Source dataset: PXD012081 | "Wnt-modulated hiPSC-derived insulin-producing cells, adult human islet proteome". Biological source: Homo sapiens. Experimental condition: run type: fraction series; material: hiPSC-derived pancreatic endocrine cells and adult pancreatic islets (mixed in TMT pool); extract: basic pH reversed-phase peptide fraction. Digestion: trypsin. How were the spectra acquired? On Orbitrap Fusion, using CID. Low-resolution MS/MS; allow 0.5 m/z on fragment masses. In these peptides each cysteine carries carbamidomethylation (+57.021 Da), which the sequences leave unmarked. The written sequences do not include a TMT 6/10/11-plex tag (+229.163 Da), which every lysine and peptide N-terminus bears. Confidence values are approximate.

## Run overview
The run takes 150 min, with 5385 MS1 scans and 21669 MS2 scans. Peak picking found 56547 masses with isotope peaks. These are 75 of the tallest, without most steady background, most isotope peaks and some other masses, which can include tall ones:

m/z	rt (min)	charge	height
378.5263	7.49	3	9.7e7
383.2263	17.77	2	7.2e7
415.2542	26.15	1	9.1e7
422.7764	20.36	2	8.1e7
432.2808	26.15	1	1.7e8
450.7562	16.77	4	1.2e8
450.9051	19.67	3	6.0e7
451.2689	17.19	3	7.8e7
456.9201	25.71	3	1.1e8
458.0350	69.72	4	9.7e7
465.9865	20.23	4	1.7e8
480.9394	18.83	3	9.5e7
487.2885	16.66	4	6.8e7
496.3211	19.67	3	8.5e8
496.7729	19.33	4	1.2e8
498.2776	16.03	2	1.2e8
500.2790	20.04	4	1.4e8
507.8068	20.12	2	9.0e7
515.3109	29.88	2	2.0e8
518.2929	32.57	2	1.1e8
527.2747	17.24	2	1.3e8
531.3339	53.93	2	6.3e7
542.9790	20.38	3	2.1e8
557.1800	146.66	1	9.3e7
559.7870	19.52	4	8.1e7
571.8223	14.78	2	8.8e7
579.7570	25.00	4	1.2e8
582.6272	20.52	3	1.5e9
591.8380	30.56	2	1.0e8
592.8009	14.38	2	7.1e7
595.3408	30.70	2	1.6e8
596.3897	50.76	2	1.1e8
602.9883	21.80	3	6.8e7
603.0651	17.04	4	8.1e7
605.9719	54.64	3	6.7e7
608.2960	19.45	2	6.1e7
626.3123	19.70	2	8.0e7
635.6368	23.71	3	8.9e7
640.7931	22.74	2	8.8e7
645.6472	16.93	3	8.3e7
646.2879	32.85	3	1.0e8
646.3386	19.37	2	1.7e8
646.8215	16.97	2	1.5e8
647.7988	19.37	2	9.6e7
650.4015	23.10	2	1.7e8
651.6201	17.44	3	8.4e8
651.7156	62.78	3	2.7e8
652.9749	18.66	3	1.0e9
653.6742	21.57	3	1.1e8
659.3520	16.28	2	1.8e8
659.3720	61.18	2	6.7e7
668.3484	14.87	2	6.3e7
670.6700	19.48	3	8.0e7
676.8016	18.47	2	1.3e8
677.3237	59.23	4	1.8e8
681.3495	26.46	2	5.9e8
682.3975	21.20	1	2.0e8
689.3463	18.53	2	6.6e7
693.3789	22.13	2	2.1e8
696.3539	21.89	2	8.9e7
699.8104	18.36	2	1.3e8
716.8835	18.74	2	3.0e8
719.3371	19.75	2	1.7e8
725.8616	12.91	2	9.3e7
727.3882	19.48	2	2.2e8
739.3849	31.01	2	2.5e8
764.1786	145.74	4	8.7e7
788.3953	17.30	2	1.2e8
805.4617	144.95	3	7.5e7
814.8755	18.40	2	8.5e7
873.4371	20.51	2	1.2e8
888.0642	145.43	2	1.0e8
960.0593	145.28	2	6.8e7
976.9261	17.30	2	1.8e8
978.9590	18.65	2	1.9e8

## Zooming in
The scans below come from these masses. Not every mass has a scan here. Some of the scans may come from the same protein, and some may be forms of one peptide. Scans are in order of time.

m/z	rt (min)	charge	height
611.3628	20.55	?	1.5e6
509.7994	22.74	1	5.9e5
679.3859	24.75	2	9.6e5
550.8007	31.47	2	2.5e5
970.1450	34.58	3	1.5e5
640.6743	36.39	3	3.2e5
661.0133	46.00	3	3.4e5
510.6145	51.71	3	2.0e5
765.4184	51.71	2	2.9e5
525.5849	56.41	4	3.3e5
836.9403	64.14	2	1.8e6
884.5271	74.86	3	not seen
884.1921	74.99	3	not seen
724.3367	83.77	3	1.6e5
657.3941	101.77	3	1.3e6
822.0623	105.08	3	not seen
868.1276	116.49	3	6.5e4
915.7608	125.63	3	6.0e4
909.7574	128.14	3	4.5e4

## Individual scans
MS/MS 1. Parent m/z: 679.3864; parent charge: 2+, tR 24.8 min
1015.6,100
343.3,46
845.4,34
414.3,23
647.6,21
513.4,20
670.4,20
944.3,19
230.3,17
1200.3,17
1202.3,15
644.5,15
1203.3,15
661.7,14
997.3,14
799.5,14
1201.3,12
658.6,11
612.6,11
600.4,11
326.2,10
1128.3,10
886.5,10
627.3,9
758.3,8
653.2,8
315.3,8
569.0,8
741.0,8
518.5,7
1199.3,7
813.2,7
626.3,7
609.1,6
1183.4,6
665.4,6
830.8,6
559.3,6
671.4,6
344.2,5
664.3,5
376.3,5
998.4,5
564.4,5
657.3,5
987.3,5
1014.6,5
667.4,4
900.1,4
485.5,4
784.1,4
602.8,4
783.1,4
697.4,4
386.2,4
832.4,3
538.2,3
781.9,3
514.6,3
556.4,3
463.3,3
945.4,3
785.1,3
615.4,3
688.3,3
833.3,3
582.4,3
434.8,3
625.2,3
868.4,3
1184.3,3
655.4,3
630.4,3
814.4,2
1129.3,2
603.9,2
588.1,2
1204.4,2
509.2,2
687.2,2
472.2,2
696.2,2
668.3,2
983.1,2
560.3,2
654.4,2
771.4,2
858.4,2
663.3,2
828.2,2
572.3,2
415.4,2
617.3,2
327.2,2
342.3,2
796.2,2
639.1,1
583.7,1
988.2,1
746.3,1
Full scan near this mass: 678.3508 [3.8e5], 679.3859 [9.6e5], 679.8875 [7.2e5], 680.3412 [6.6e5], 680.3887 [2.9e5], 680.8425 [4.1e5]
Assignments: 315.3 [a(1)] | 326.2 [y(3)-NH3] | 343.3 [b(1) or y(3)] | 386.2 [a(2)] | 414.3 [b(2)] | 415.4 [b(2) iso1] | 472.2 [y(4)] | 513.4 [b(3)] | 514.6 [b(3) iso1] | 559.3 [y(5)] | 560.3 [y(5) iso1] | 582.4 [b(4)-H2O] | 600.4 [b(4)] | 670.4 [precursor-H2O++] | 758.3 [y(7)] | 799.5 [b(6)] | 845.4 [y(8)] | 886.5 [b(7)] | 1015.6 [y(10) or b(8)]
Proposed sequence: LAVSAQSEPAR 99%
Protein: Small subunit processome component 20 homolog (UTP20, O75691)

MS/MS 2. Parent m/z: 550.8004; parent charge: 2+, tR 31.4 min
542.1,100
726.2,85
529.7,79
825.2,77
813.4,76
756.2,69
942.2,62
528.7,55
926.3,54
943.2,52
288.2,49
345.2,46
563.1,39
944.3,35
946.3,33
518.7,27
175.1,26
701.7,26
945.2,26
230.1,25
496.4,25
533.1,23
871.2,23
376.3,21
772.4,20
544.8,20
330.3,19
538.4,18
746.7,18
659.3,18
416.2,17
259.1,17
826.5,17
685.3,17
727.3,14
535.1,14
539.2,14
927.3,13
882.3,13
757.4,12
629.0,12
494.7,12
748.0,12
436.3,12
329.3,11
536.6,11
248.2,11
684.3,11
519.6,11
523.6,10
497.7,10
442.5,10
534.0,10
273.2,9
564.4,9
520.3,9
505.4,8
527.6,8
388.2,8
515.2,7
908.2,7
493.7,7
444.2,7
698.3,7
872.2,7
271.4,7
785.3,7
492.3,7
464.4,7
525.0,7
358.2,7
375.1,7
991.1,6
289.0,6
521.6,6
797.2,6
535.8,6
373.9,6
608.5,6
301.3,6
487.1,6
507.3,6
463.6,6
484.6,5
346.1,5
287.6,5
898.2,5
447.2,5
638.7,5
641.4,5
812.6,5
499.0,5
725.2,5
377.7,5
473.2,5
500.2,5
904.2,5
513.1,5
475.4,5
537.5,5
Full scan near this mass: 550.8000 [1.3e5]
Assignments: 345.2 [b(1)] | 375.1 [y(3)] | 388.2 [a(2)] | 416.2 [b(2)] | 535.1 [a(3)] | 542.1 [precursor-H2O++] | 563.1 [b(3)] | 685.3 [y(5)] | 726.2 [b(4)] | 727.3 [b(4) iso1] | 756.2 [y(6)] | 757.4 [y(6) iso1] | 825.2 [b(5)] | 926.3 [b(6)] | 927.3 [b(6) iso1]
Proposed sequence: DAFYVTR 99%
Protein: Protein FAM234B (FAM234B, A2RU67)

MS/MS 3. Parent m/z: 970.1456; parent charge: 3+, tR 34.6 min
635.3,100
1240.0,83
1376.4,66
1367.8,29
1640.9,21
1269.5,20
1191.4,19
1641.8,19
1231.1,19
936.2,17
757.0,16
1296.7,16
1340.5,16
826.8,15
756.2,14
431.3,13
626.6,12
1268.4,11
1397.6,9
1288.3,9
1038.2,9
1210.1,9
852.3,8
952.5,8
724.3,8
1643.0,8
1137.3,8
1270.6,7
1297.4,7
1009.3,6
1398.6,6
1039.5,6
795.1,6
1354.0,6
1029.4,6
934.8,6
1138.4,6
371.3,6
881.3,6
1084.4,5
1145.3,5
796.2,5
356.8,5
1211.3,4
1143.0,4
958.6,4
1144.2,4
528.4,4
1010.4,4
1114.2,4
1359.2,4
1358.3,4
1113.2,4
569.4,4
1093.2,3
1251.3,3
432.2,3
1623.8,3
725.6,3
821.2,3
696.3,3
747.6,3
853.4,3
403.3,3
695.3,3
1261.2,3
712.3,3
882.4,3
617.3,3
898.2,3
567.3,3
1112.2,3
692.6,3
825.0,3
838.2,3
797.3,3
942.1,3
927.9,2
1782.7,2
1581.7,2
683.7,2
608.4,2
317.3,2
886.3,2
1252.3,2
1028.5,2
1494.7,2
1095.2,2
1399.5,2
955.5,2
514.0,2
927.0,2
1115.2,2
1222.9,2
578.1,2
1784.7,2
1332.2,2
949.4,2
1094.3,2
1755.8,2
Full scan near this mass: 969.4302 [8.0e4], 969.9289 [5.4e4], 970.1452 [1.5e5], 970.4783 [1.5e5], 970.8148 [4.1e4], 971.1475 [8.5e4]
Assignments: 317.3 [b(1)] | 371.3 [y(3)] | 431.3 [b(2)] | 432.2 [b(2) iso1] | 528.4 [b(3)] | 635.3 [y(12)++ or b(10)++] | 695.3 [y(6)-NH3] | 712.3 [y(6)] | 724.3 [b(5)] | 756.2 [y(15)++ or y(22)-H2O+++] | 826.8 [y(24)+++] | 852.3 [b(6)] | 853.4 [b(6) iso1] | 886.3 [y(17)++] | 898.2 [y(8)] | 936.2 [y(18)++] | 952.5 [y(9)-NH3] | 1038.2 [b(8)] | 1191.4 [b(22)++ or y(23)++] | 1240.0 [y(24)++] | 1268.4 [y(12) or b(10)] | 1269.5 [b(23)++] | 1296.7 [y(25)++] | 1367.8 [b(25)++] | 1397.6 [b(11)] | 1398.6 [b(11) iso1] | 1640.9 [y(16) or b(14)]
Proposed sequence: SNPPVQGEVMEGADNQGAGEQGRPVR 99%
Protein: Y-box-binding protein 1 (YBX1, P67809)

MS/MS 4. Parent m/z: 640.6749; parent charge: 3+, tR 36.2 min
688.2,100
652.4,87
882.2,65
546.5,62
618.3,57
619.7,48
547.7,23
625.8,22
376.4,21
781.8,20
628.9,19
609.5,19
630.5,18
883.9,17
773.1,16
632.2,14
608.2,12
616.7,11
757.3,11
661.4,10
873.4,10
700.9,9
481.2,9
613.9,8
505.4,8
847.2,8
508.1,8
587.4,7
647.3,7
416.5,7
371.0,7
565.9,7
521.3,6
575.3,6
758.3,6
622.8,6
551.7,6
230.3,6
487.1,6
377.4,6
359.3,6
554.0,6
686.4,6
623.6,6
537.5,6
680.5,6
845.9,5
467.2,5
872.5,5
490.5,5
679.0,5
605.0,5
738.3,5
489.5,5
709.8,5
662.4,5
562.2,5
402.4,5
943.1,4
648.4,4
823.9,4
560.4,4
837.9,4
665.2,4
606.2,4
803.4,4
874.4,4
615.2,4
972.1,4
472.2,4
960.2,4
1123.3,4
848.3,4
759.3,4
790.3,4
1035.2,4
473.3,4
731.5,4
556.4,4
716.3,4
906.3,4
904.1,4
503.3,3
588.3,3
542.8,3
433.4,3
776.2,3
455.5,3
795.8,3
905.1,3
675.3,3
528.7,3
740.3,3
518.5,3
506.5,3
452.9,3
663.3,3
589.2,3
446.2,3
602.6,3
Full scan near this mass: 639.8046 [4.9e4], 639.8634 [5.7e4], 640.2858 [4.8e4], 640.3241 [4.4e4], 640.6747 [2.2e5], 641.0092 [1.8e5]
Assignments: 376.4 [y(1)] | 377.4 [y(1) iso1] | 446.2 [b(2)] | 481.2 [y(7)++ or b(7)++] | 489.5 [y(2)] | 503.3 [b(3)] | 546.5 [y(3)] | 618.3 [b(4)] | 630.5 [b(10)++] | 661.4 [y(4)] | 662.4 [y(4) iso1] | 675.3 [b(5)] | 688.2 [b(11)++] | 700.9 [y(11)-NH3++ or y(11)-H2O++] | 773.1 [b(13)++] | 781.8 [y(13)++]
Proposed sequence: ESGN[Deamidated]GRELGEDGLK 90%
Protein: Aldehyde dehydrogenase X, mitochondrial (ALDH1B1, P30837)

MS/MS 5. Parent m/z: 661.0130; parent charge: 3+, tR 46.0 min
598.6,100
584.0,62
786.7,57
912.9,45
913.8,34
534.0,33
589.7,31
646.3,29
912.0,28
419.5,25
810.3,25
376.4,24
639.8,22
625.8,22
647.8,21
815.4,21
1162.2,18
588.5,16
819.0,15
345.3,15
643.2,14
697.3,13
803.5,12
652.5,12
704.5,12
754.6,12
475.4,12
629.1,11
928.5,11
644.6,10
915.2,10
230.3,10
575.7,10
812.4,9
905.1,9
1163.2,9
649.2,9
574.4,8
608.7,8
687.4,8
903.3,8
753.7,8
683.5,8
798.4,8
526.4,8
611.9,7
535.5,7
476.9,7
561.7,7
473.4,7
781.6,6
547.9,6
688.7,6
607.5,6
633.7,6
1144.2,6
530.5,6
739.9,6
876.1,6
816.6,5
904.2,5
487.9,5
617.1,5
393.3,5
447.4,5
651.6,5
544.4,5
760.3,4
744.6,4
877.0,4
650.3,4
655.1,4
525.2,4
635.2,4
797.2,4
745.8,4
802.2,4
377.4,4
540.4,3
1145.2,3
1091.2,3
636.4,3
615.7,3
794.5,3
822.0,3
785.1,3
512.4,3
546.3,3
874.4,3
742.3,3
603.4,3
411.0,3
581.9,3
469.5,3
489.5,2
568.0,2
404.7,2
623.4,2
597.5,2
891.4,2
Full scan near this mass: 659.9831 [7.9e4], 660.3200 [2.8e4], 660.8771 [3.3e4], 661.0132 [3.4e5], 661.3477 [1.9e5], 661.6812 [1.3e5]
Assignments: 345.3 [b(1)] | 376.4 [y(1)] | 377.4 [y(1) iso1] | 473.4 [b(2)] | 475.4 [y(2)] | 476.9 [y(6)++] | 534.0 [y(7)++] | 574.4 [b(3)] | 584.0 [b(8)++] | 588.5 [y(3)] | 598.6 [y(8)++] | 647.8 [b(9)++] | 687.4 [y(4)] | 697.3 [b(10)++] | 704.5 [y(10)++] | 803.5 [b(12)++] | 819.0 [y(12)++]
Proposed sequence: DQTPDENDQVIVK and a sodium ion in place of a proton (+21.982 Da), position not fixed by the fragments 90%
Protein: Insulin-like growth factor 2 mRNA-binding protein 1 (IGF2BP1, Q9NZI8)

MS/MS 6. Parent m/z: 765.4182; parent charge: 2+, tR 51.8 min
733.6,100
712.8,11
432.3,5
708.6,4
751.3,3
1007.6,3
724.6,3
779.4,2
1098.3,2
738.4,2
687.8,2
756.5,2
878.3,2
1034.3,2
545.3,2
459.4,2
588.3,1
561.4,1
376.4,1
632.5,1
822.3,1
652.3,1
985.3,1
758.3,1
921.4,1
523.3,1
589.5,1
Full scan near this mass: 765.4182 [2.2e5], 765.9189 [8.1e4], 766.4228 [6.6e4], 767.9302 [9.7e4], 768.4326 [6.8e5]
Assignments: 432.3 [b(2)] | 523.3 [y(2)] | 652.3 [y(3)] | 708.6 [b(4)] | 756.5 [precursor-H2O++] | 779.4 [b(5)] | 878.3 [b(6)] | 1007.6 [b(7)]
Proposed sequence: SDLYAVEM[Oxidation]K 99%
Protein: Omega-amidase NIT2 (NIT2, Q9NQR4)

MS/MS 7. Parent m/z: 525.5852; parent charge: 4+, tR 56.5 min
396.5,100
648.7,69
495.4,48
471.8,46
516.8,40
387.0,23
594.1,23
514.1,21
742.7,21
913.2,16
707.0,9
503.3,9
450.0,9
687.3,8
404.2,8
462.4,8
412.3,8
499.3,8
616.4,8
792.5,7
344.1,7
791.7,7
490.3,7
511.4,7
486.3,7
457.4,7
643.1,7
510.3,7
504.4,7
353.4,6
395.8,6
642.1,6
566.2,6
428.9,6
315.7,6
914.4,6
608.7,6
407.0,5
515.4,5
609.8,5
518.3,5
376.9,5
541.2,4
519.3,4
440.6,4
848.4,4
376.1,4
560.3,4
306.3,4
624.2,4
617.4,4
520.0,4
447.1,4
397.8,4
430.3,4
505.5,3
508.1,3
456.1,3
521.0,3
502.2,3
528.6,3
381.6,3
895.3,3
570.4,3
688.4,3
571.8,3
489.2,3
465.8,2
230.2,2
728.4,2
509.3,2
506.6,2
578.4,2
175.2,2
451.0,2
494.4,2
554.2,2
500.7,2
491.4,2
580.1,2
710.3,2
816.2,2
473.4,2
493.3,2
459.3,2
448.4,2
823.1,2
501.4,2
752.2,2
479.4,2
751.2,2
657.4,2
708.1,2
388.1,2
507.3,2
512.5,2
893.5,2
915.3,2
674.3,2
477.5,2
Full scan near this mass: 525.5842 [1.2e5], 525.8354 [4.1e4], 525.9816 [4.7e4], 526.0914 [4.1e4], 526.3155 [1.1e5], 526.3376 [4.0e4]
Assignments: 175.2 [y(1)] | 387.0 [y(3)-NH3] | 388.1 [y(3)-NH3 iso1] | 404.2 [y(3)] | 471.8 [b(6)+++] | 495.4 [b(7)+++] | 594.1 [b(4)++] | 616.4 [y(5)] | 617.4 [y(5) iso1] | 687.3 [y(6)] | 688.4 [y(6) iso1] | 707.0 [b(6)++] | 742.7 [b(7)++]
Proposed sequence: KKIEPEAVLQTR 99%
Protein: Band 4.1-like protein 1 (EPB41L1, Q9H4G0)

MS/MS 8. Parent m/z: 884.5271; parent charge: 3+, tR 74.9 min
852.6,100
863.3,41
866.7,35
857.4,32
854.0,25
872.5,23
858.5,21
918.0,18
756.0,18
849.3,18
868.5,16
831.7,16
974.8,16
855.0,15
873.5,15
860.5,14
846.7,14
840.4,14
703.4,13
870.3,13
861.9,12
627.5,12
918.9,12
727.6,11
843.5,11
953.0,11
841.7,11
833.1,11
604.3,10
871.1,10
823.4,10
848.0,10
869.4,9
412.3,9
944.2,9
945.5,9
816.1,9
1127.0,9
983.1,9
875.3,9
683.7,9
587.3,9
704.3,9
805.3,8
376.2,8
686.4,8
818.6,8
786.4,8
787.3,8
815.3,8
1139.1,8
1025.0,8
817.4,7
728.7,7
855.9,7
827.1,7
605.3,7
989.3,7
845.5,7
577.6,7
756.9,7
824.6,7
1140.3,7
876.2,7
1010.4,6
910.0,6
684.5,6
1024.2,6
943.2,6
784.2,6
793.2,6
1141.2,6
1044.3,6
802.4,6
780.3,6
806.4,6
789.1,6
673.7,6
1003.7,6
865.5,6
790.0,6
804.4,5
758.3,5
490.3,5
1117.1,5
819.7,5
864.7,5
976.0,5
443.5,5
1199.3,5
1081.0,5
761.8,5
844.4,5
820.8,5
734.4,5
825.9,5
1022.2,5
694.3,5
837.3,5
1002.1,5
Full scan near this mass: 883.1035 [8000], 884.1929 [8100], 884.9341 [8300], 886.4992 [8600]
Assignments: 376.2 [y(1)] | 490.3 [y(2)] | 587.3 [b(1) or y(3)-NH3] | 604.3 [y(3)] | 686.4 [y(4)-NH3] | 703.4 [y(4)] | 727.6 [b(11)++] | 756.0 [b(12)++] | 786.4 [b(3)] | 854.0 [b(14)++] | 868.5 [b(4)-NH3] | 869.4 [b(4)-NH3 iso1] | 918.0 [b(15)++] | 974.8 [b(16)++]
Proposed sequence: KQAVGPGGVNSGPVQIVNNK isolated at M+1 99%
Protein: Prostate tumor-overexpressed gene 1 protein (PTOV1, Q86YD1)

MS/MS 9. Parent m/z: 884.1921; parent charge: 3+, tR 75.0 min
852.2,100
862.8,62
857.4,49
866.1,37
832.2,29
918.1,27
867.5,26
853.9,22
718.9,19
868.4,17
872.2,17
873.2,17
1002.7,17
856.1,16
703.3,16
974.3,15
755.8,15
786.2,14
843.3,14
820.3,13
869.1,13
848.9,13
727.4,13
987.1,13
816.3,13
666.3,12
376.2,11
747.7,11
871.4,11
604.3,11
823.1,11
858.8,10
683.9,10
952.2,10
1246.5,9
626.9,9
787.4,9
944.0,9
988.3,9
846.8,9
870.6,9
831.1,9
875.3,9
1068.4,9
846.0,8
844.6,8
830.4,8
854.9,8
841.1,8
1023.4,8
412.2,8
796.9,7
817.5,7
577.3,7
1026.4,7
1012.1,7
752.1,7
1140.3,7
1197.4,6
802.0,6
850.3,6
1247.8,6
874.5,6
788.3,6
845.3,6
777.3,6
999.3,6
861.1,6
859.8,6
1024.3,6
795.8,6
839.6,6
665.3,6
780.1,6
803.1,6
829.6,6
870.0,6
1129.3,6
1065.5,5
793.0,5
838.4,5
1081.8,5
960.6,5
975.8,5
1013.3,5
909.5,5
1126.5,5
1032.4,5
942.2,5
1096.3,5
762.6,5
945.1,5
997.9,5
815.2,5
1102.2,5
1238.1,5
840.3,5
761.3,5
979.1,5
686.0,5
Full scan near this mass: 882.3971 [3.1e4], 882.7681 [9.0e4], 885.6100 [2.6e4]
Assignments: 376.2 [y(1)] | 604.3 [y(3)] | 626.9 [b(9)++] | 683.9 [b(10)++] | 703.3 [y(4)] | 727.4 [b(11)++] | 755.8 [b(12)++] | 786.2 [b(3)] | 816.3 [y(5)] | 853.9 [b(14)++] | 857.4 [a(4)] | 918.1 [b(15)++] | 974.3 [b(16)++] | 1032.4 [y(19)++] | 1197.4 [y(9)]
Proposed sequence: KQAVGPGGVNSGPVQIVNNK 99%
Protein: Prostate tumor-overexpressed gene 1 protein (PTOV1, Q86YD1)

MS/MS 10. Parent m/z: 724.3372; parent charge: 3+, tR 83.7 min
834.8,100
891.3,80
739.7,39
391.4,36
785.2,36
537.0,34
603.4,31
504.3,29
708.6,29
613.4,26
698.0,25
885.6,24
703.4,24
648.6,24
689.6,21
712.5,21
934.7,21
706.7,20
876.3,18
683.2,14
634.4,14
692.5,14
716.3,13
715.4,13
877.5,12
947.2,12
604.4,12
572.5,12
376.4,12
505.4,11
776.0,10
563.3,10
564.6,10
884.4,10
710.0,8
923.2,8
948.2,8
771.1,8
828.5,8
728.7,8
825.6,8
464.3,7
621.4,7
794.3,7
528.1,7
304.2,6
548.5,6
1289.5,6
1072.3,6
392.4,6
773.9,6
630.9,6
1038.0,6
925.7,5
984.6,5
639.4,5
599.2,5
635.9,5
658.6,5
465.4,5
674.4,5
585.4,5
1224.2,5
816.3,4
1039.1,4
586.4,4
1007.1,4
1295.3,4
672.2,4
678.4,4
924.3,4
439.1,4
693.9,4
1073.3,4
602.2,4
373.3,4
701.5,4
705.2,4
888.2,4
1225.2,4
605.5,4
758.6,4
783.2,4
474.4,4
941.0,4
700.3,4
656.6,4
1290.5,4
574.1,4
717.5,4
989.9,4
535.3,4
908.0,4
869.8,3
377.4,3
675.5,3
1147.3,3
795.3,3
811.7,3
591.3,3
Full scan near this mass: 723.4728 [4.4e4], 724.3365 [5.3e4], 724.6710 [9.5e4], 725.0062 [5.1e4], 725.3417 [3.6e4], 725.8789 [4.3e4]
Assignments: 304.2 [y(2)] | 391.4 [y(3)] | 392.4 [y(3) iso1] | 474.4 [y(8)++] | 504.3 [y(4)] | 505.4 [y(4) iso1] | 585.4 [y(5)-H2O] | 603.4 [y(5)] | 604.4 [y(5) iso1] | 634.4 [b(3)] | 648.6 [b(9)++] | 689.6 [y(12)++] | 716.3 [y(6)] | 717.5 [y(6) iso1] | 776.0 [b(11)-H2O++] | 785.2 [b(11)++] | 794.3 [b(4)] | 795.3 [b(4) iso1] | 834.8 [b(12)++] | 876.3 [y(7)] | 891.3 [b(13)++] | 934.7 [b(14)++]
Proposed sequence: EFQCEDGEACIVLSER 99%
Protein: Sortilin-related receptor (SORL1, Q92673)

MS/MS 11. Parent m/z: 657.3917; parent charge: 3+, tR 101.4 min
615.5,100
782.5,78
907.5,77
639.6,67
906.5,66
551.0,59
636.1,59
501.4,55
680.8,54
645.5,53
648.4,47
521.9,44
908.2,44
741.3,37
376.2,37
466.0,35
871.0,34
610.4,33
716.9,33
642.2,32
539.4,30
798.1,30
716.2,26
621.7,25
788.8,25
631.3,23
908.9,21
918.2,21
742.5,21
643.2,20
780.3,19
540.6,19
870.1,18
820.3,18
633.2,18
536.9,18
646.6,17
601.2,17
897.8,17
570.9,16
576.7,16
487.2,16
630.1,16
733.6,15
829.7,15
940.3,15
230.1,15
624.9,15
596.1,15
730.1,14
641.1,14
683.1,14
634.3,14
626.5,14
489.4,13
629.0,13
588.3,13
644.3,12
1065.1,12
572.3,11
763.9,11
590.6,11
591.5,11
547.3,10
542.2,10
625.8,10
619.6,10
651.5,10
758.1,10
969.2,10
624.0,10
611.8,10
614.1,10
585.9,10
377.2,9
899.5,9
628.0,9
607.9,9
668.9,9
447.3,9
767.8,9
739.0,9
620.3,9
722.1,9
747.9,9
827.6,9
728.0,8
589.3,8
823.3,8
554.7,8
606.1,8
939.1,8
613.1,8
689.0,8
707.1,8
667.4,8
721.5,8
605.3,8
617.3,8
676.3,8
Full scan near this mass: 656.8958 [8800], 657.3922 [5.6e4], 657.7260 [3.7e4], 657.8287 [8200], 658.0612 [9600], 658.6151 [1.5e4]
Assignments: 376.2 [y(1)] | 377.2 [y(1) iso1] | 466.0 [b(4)++] | 501.4 [b(5)++] | 539.4 [y(2)] | 551.0 [b(6)++] | 610.4 [y(3)] | 615.5 [b(7)++] | 680.8 [b(8)++] | 716.9 [b(9)++] | 741.3 [y(4)] | 763.9 [y(9)++] | 798.1 [b(10)++]
Proposed sequence: TLKEAVEMAYK 99%
Protein: Ubiquitin carboxyl-terminal hydrolase 47 (USP47, Q96K76)

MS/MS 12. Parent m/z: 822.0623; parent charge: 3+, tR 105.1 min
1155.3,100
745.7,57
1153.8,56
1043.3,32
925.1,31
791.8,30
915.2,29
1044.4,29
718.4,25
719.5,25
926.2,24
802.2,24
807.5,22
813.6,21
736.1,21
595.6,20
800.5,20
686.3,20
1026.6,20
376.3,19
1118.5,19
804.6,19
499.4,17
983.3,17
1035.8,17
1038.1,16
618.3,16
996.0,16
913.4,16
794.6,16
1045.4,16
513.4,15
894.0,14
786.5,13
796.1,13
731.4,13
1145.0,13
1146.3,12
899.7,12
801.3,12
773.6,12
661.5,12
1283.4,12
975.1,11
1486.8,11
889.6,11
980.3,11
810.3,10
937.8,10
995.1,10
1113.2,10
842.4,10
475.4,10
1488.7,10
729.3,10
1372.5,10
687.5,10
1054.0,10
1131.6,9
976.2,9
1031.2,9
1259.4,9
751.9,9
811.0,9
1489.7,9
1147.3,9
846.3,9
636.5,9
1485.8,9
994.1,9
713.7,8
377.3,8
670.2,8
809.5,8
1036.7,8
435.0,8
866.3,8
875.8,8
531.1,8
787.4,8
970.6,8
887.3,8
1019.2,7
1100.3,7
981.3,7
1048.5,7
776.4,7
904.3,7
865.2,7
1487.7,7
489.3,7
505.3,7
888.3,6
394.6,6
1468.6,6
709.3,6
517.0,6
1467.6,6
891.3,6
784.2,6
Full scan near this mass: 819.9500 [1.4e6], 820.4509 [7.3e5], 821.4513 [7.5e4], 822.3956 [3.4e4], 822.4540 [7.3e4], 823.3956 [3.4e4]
Assignments: 376.3 [y(1)] | 475.4 [y(2)] | 505.3 [b(2)] | 618.3 [b(3)-H2O] | 636.5 [b(3)] | 686.3 [y(9)++ or y(4)] | 709.3 [a(4)] | 736.1 [y(10)++] | 745.7 [b(10)++] | 791.8 [y(11)-H2O++ or y(11)-NH3++] | 800.5 [y(11)++] | 846.3 [y(5)] | 915.2 [y(13)++] | 980.3 [y(14)++]
Proposed sequence: FQMTQEVVCDECPNVK and a sodium ion in place of a proton (+21.982 Da), position not fixed by the fragments 90%
Protein: DnaJ homolog subfamily B member 11 (DNAJB11, Q9UBS4)

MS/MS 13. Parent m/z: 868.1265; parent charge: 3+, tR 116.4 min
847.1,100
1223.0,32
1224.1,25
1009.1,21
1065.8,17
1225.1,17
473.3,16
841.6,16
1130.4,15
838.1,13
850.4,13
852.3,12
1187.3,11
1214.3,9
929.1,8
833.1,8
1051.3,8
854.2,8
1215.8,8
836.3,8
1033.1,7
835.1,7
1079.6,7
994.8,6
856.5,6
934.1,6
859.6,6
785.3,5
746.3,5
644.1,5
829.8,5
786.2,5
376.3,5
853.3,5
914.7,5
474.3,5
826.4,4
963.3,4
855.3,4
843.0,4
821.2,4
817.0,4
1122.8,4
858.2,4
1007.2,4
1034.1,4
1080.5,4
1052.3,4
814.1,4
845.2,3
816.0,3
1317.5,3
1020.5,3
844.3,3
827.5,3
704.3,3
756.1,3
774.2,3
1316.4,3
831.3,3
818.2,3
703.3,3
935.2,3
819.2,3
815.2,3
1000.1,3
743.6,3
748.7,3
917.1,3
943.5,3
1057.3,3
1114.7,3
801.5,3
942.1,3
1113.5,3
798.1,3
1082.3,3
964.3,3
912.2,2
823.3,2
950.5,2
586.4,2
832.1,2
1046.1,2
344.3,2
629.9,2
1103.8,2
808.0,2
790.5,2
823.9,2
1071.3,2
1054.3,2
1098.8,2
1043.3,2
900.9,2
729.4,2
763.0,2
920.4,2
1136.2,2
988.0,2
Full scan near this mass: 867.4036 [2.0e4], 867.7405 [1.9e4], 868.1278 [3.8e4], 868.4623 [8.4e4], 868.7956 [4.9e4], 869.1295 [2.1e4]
Assignments: 473.3 [y(2)] | 586.4 [y(3)] | 703.3 [b(5)] | 774.2 [b(6)] | 929.1 [b(15)++] | 1009.1 [b(16)++] | 1051.3 [y(16)++] | 1065.8 [b(17)++] | 1130.4 [b(9)]
Proposed sequence: NTGSNACVPRPCSLLCLPK 99%
Protein: Sortilin-related receptor (SORL1, Q92673)

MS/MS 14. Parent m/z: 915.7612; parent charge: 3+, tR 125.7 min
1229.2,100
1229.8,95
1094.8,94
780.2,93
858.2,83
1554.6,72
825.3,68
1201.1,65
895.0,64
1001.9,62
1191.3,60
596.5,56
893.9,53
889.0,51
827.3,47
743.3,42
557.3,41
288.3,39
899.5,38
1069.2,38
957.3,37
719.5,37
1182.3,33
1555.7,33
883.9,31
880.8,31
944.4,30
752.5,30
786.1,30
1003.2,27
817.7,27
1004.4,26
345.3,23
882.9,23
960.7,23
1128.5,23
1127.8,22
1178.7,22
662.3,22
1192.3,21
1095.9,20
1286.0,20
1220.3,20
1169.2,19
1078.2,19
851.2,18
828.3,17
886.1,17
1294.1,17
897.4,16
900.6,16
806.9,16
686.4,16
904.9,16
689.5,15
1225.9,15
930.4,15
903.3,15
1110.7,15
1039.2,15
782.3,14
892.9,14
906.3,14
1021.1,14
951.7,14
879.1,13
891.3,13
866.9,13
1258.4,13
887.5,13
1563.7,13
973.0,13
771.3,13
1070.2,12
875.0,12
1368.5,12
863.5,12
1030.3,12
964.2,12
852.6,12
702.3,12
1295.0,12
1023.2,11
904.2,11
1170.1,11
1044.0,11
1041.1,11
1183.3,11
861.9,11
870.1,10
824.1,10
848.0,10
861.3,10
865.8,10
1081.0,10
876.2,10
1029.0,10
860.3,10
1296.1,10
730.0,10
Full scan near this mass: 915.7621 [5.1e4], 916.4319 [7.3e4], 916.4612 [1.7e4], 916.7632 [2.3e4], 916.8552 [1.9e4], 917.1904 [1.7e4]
Assignments: 288.3 [y(2)] | 345.3 [b(1)] | 557.3 [y(5)] | 596.5 [y(11)++] | 662.3 [b(4)] | 686.4 [y(6)] | 743.3 [y(7)] | 782.3 [y(15)++ or y(21)+++] | 825.3 [b(5)] | 858.2 [y(8)] | 895.0 [b(14)++] | 944.4 [b(15)++] | 957.3 [y(9)] | 1001.9 [b(16)++] | 1030.3 [b(17)++] | 1069.2 [b(7)] | 1070.2 [b(7) iso1] | 1094.8 [b(18)++ or y(10)] | 1182.3 [b(8)] | 1183.3 [b(8) iso1] | 1191.3 [y(11)] | 1192.3 [y(11) iso1] | 1201.1 [y(22)++] | 1229.8 [b(21)++] | 1286.0 [b(22)++] | 1368.5 [b(10)] | 1554.6 [b(12)] | 1555.7 [b(12) iso1] | 1563.7 [y(15)]
Proposed sequence: DGMEYPFIGEGEPHVDGEPGDLR 99%
Protein: DnaJ homolog subfamily B member 11 (DNAJB11, Q9UBS4)

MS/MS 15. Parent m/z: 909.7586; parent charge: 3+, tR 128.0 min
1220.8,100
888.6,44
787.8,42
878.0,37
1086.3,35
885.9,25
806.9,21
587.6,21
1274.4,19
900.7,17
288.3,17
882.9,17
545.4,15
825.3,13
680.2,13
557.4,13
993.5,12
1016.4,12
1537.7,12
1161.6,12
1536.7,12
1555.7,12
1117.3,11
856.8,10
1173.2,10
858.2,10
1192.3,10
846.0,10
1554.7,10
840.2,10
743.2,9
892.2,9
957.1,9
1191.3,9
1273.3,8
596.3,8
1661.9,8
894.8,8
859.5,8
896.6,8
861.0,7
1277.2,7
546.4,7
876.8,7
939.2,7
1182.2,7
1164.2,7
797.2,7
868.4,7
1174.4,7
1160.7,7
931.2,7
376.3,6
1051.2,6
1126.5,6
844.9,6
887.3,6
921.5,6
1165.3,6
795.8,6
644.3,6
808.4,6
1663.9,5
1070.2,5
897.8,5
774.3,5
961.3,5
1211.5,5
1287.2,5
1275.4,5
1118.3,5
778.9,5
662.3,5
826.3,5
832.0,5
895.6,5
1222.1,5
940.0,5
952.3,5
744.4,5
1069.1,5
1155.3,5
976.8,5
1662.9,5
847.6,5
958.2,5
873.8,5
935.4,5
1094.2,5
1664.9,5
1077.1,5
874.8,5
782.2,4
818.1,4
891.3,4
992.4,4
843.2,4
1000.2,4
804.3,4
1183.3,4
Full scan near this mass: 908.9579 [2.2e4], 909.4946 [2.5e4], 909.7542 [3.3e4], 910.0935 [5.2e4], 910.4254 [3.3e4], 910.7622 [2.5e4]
Assignments: 288.3 [y(2)] | 557.4 [y(5)] | 587.6 [y(11)++] | 644.3 [b(4)-H2O] | 662.3 [b(4)] | 680.2 [y(13)++] | 743.2 [y(7)] | 744.4 [y(7) iso1] | 825.3 [b(5)] | 826.3 [b(5) iso1] | 840.2 [y(8)] | 885.9 [b(14)-H2O++] | 921.5 [y(9)-H2O] | 1086.3 [b(18)++] | 1192.3 [y(22)++] | 1220.8 [b(21)++] | 1277.2 [b(22)++] | 1536.7 [b(12)-H2O] | 1537.7 [b(12)-H2O iso1] | 1554.7 [b(12)] | 1555.7 [b(12) iso1]
Proposed sequence: DGMEYPFIGEGEPHVD[Dehydrated]GEPGDLR 40%; else DGMEYPFIGEGE[Dehydrated]PHVDGEPGDLR 35%; else D[Dehydrated]GMEYPFIGEGEPHVDGEPGDLR 5%
Positional isomers that this scan does not fully resolve.
Protein: DnaJ homolog subfamily B member 11 (DNAJB11, Q9UBS4), if the peptide is right

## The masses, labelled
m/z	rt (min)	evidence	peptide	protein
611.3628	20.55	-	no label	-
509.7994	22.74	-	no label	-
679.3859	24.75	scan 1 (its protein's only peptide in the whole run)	LAVSAQSEPAR	UTP20 (rests on one peptide)
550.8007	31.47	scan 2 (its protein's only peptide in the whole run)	DAFYVTR	FAM234B (rests on one peptide)
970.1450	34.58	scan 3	SNPPVQGEVMEGADNQGAGEQGRPVR	YBX1
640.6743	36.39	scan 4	ESGN[Deamidated]GRELGEDGLK	ALDH1B1
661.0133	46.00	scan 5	DQTPDENDQVIVK, carrying a sodium ion in place of a proton (+21.982 Da) at an undetermined site	IGF2BP1
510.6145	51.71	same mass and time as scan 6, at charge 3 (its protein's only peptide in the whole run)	SDLYAVEM[Oxidation]K	NIT2 (rests on one peptide)
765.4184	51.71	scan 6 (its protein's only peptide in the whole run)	SDLYAVEM[Oxidation]K	NIT2 (rests on one peptide)
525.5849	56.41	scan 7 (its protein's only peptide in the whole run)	KKIEPEAVLQTR	EPB41L1 (rests on one peptide)
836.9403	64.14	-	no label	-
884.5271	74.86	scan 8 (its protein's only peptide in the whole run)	KQAVGPGGVNSGPVQIVNNK isolated at M+1	PTOV1 (rests on one peptide)
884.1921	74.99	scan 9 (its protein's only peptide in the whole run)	KQAVGPGGVNSGPVQIVNNK	PTOV1 (rests on one peptide)
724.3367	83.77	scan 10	EFQCEDGEACIVLSER	SORL1
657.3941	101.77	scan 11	TLKEAVEMAYK	USP47
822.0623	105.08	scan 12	FQMTQEVVCDECPNVK and a sodium ion in place of a proton (+21.982 Da), position not fixed by the fragments	DNAJB11
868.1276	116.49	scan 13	NTGSNACVPRPCSLLCLPK	SORL1
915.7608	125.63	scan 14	DGMEYPFIGEGEPHVDGEPGDLR	DNAJB11
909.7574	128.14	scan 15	DGMEYPFIGEGEPHVD[Dehydrated]GEPGDLR (only a guess)	DNAJB11, if the peptide is right

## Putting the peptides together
- Scans 10 and 13: 2 peptides of Sortilin-related receptor (SORL1, Q92673). These scans cover residues 1015-1033 and 1518-1533 of its 2214 residues.
- Scans 12 and 14: 2 peptides of DnaJ homolog subfamily B member 11 (DNAJB11, Q9UBS4). These scans cover residues 185-200 and 218-240 of its 358 residues. Scan 15 may belong here too.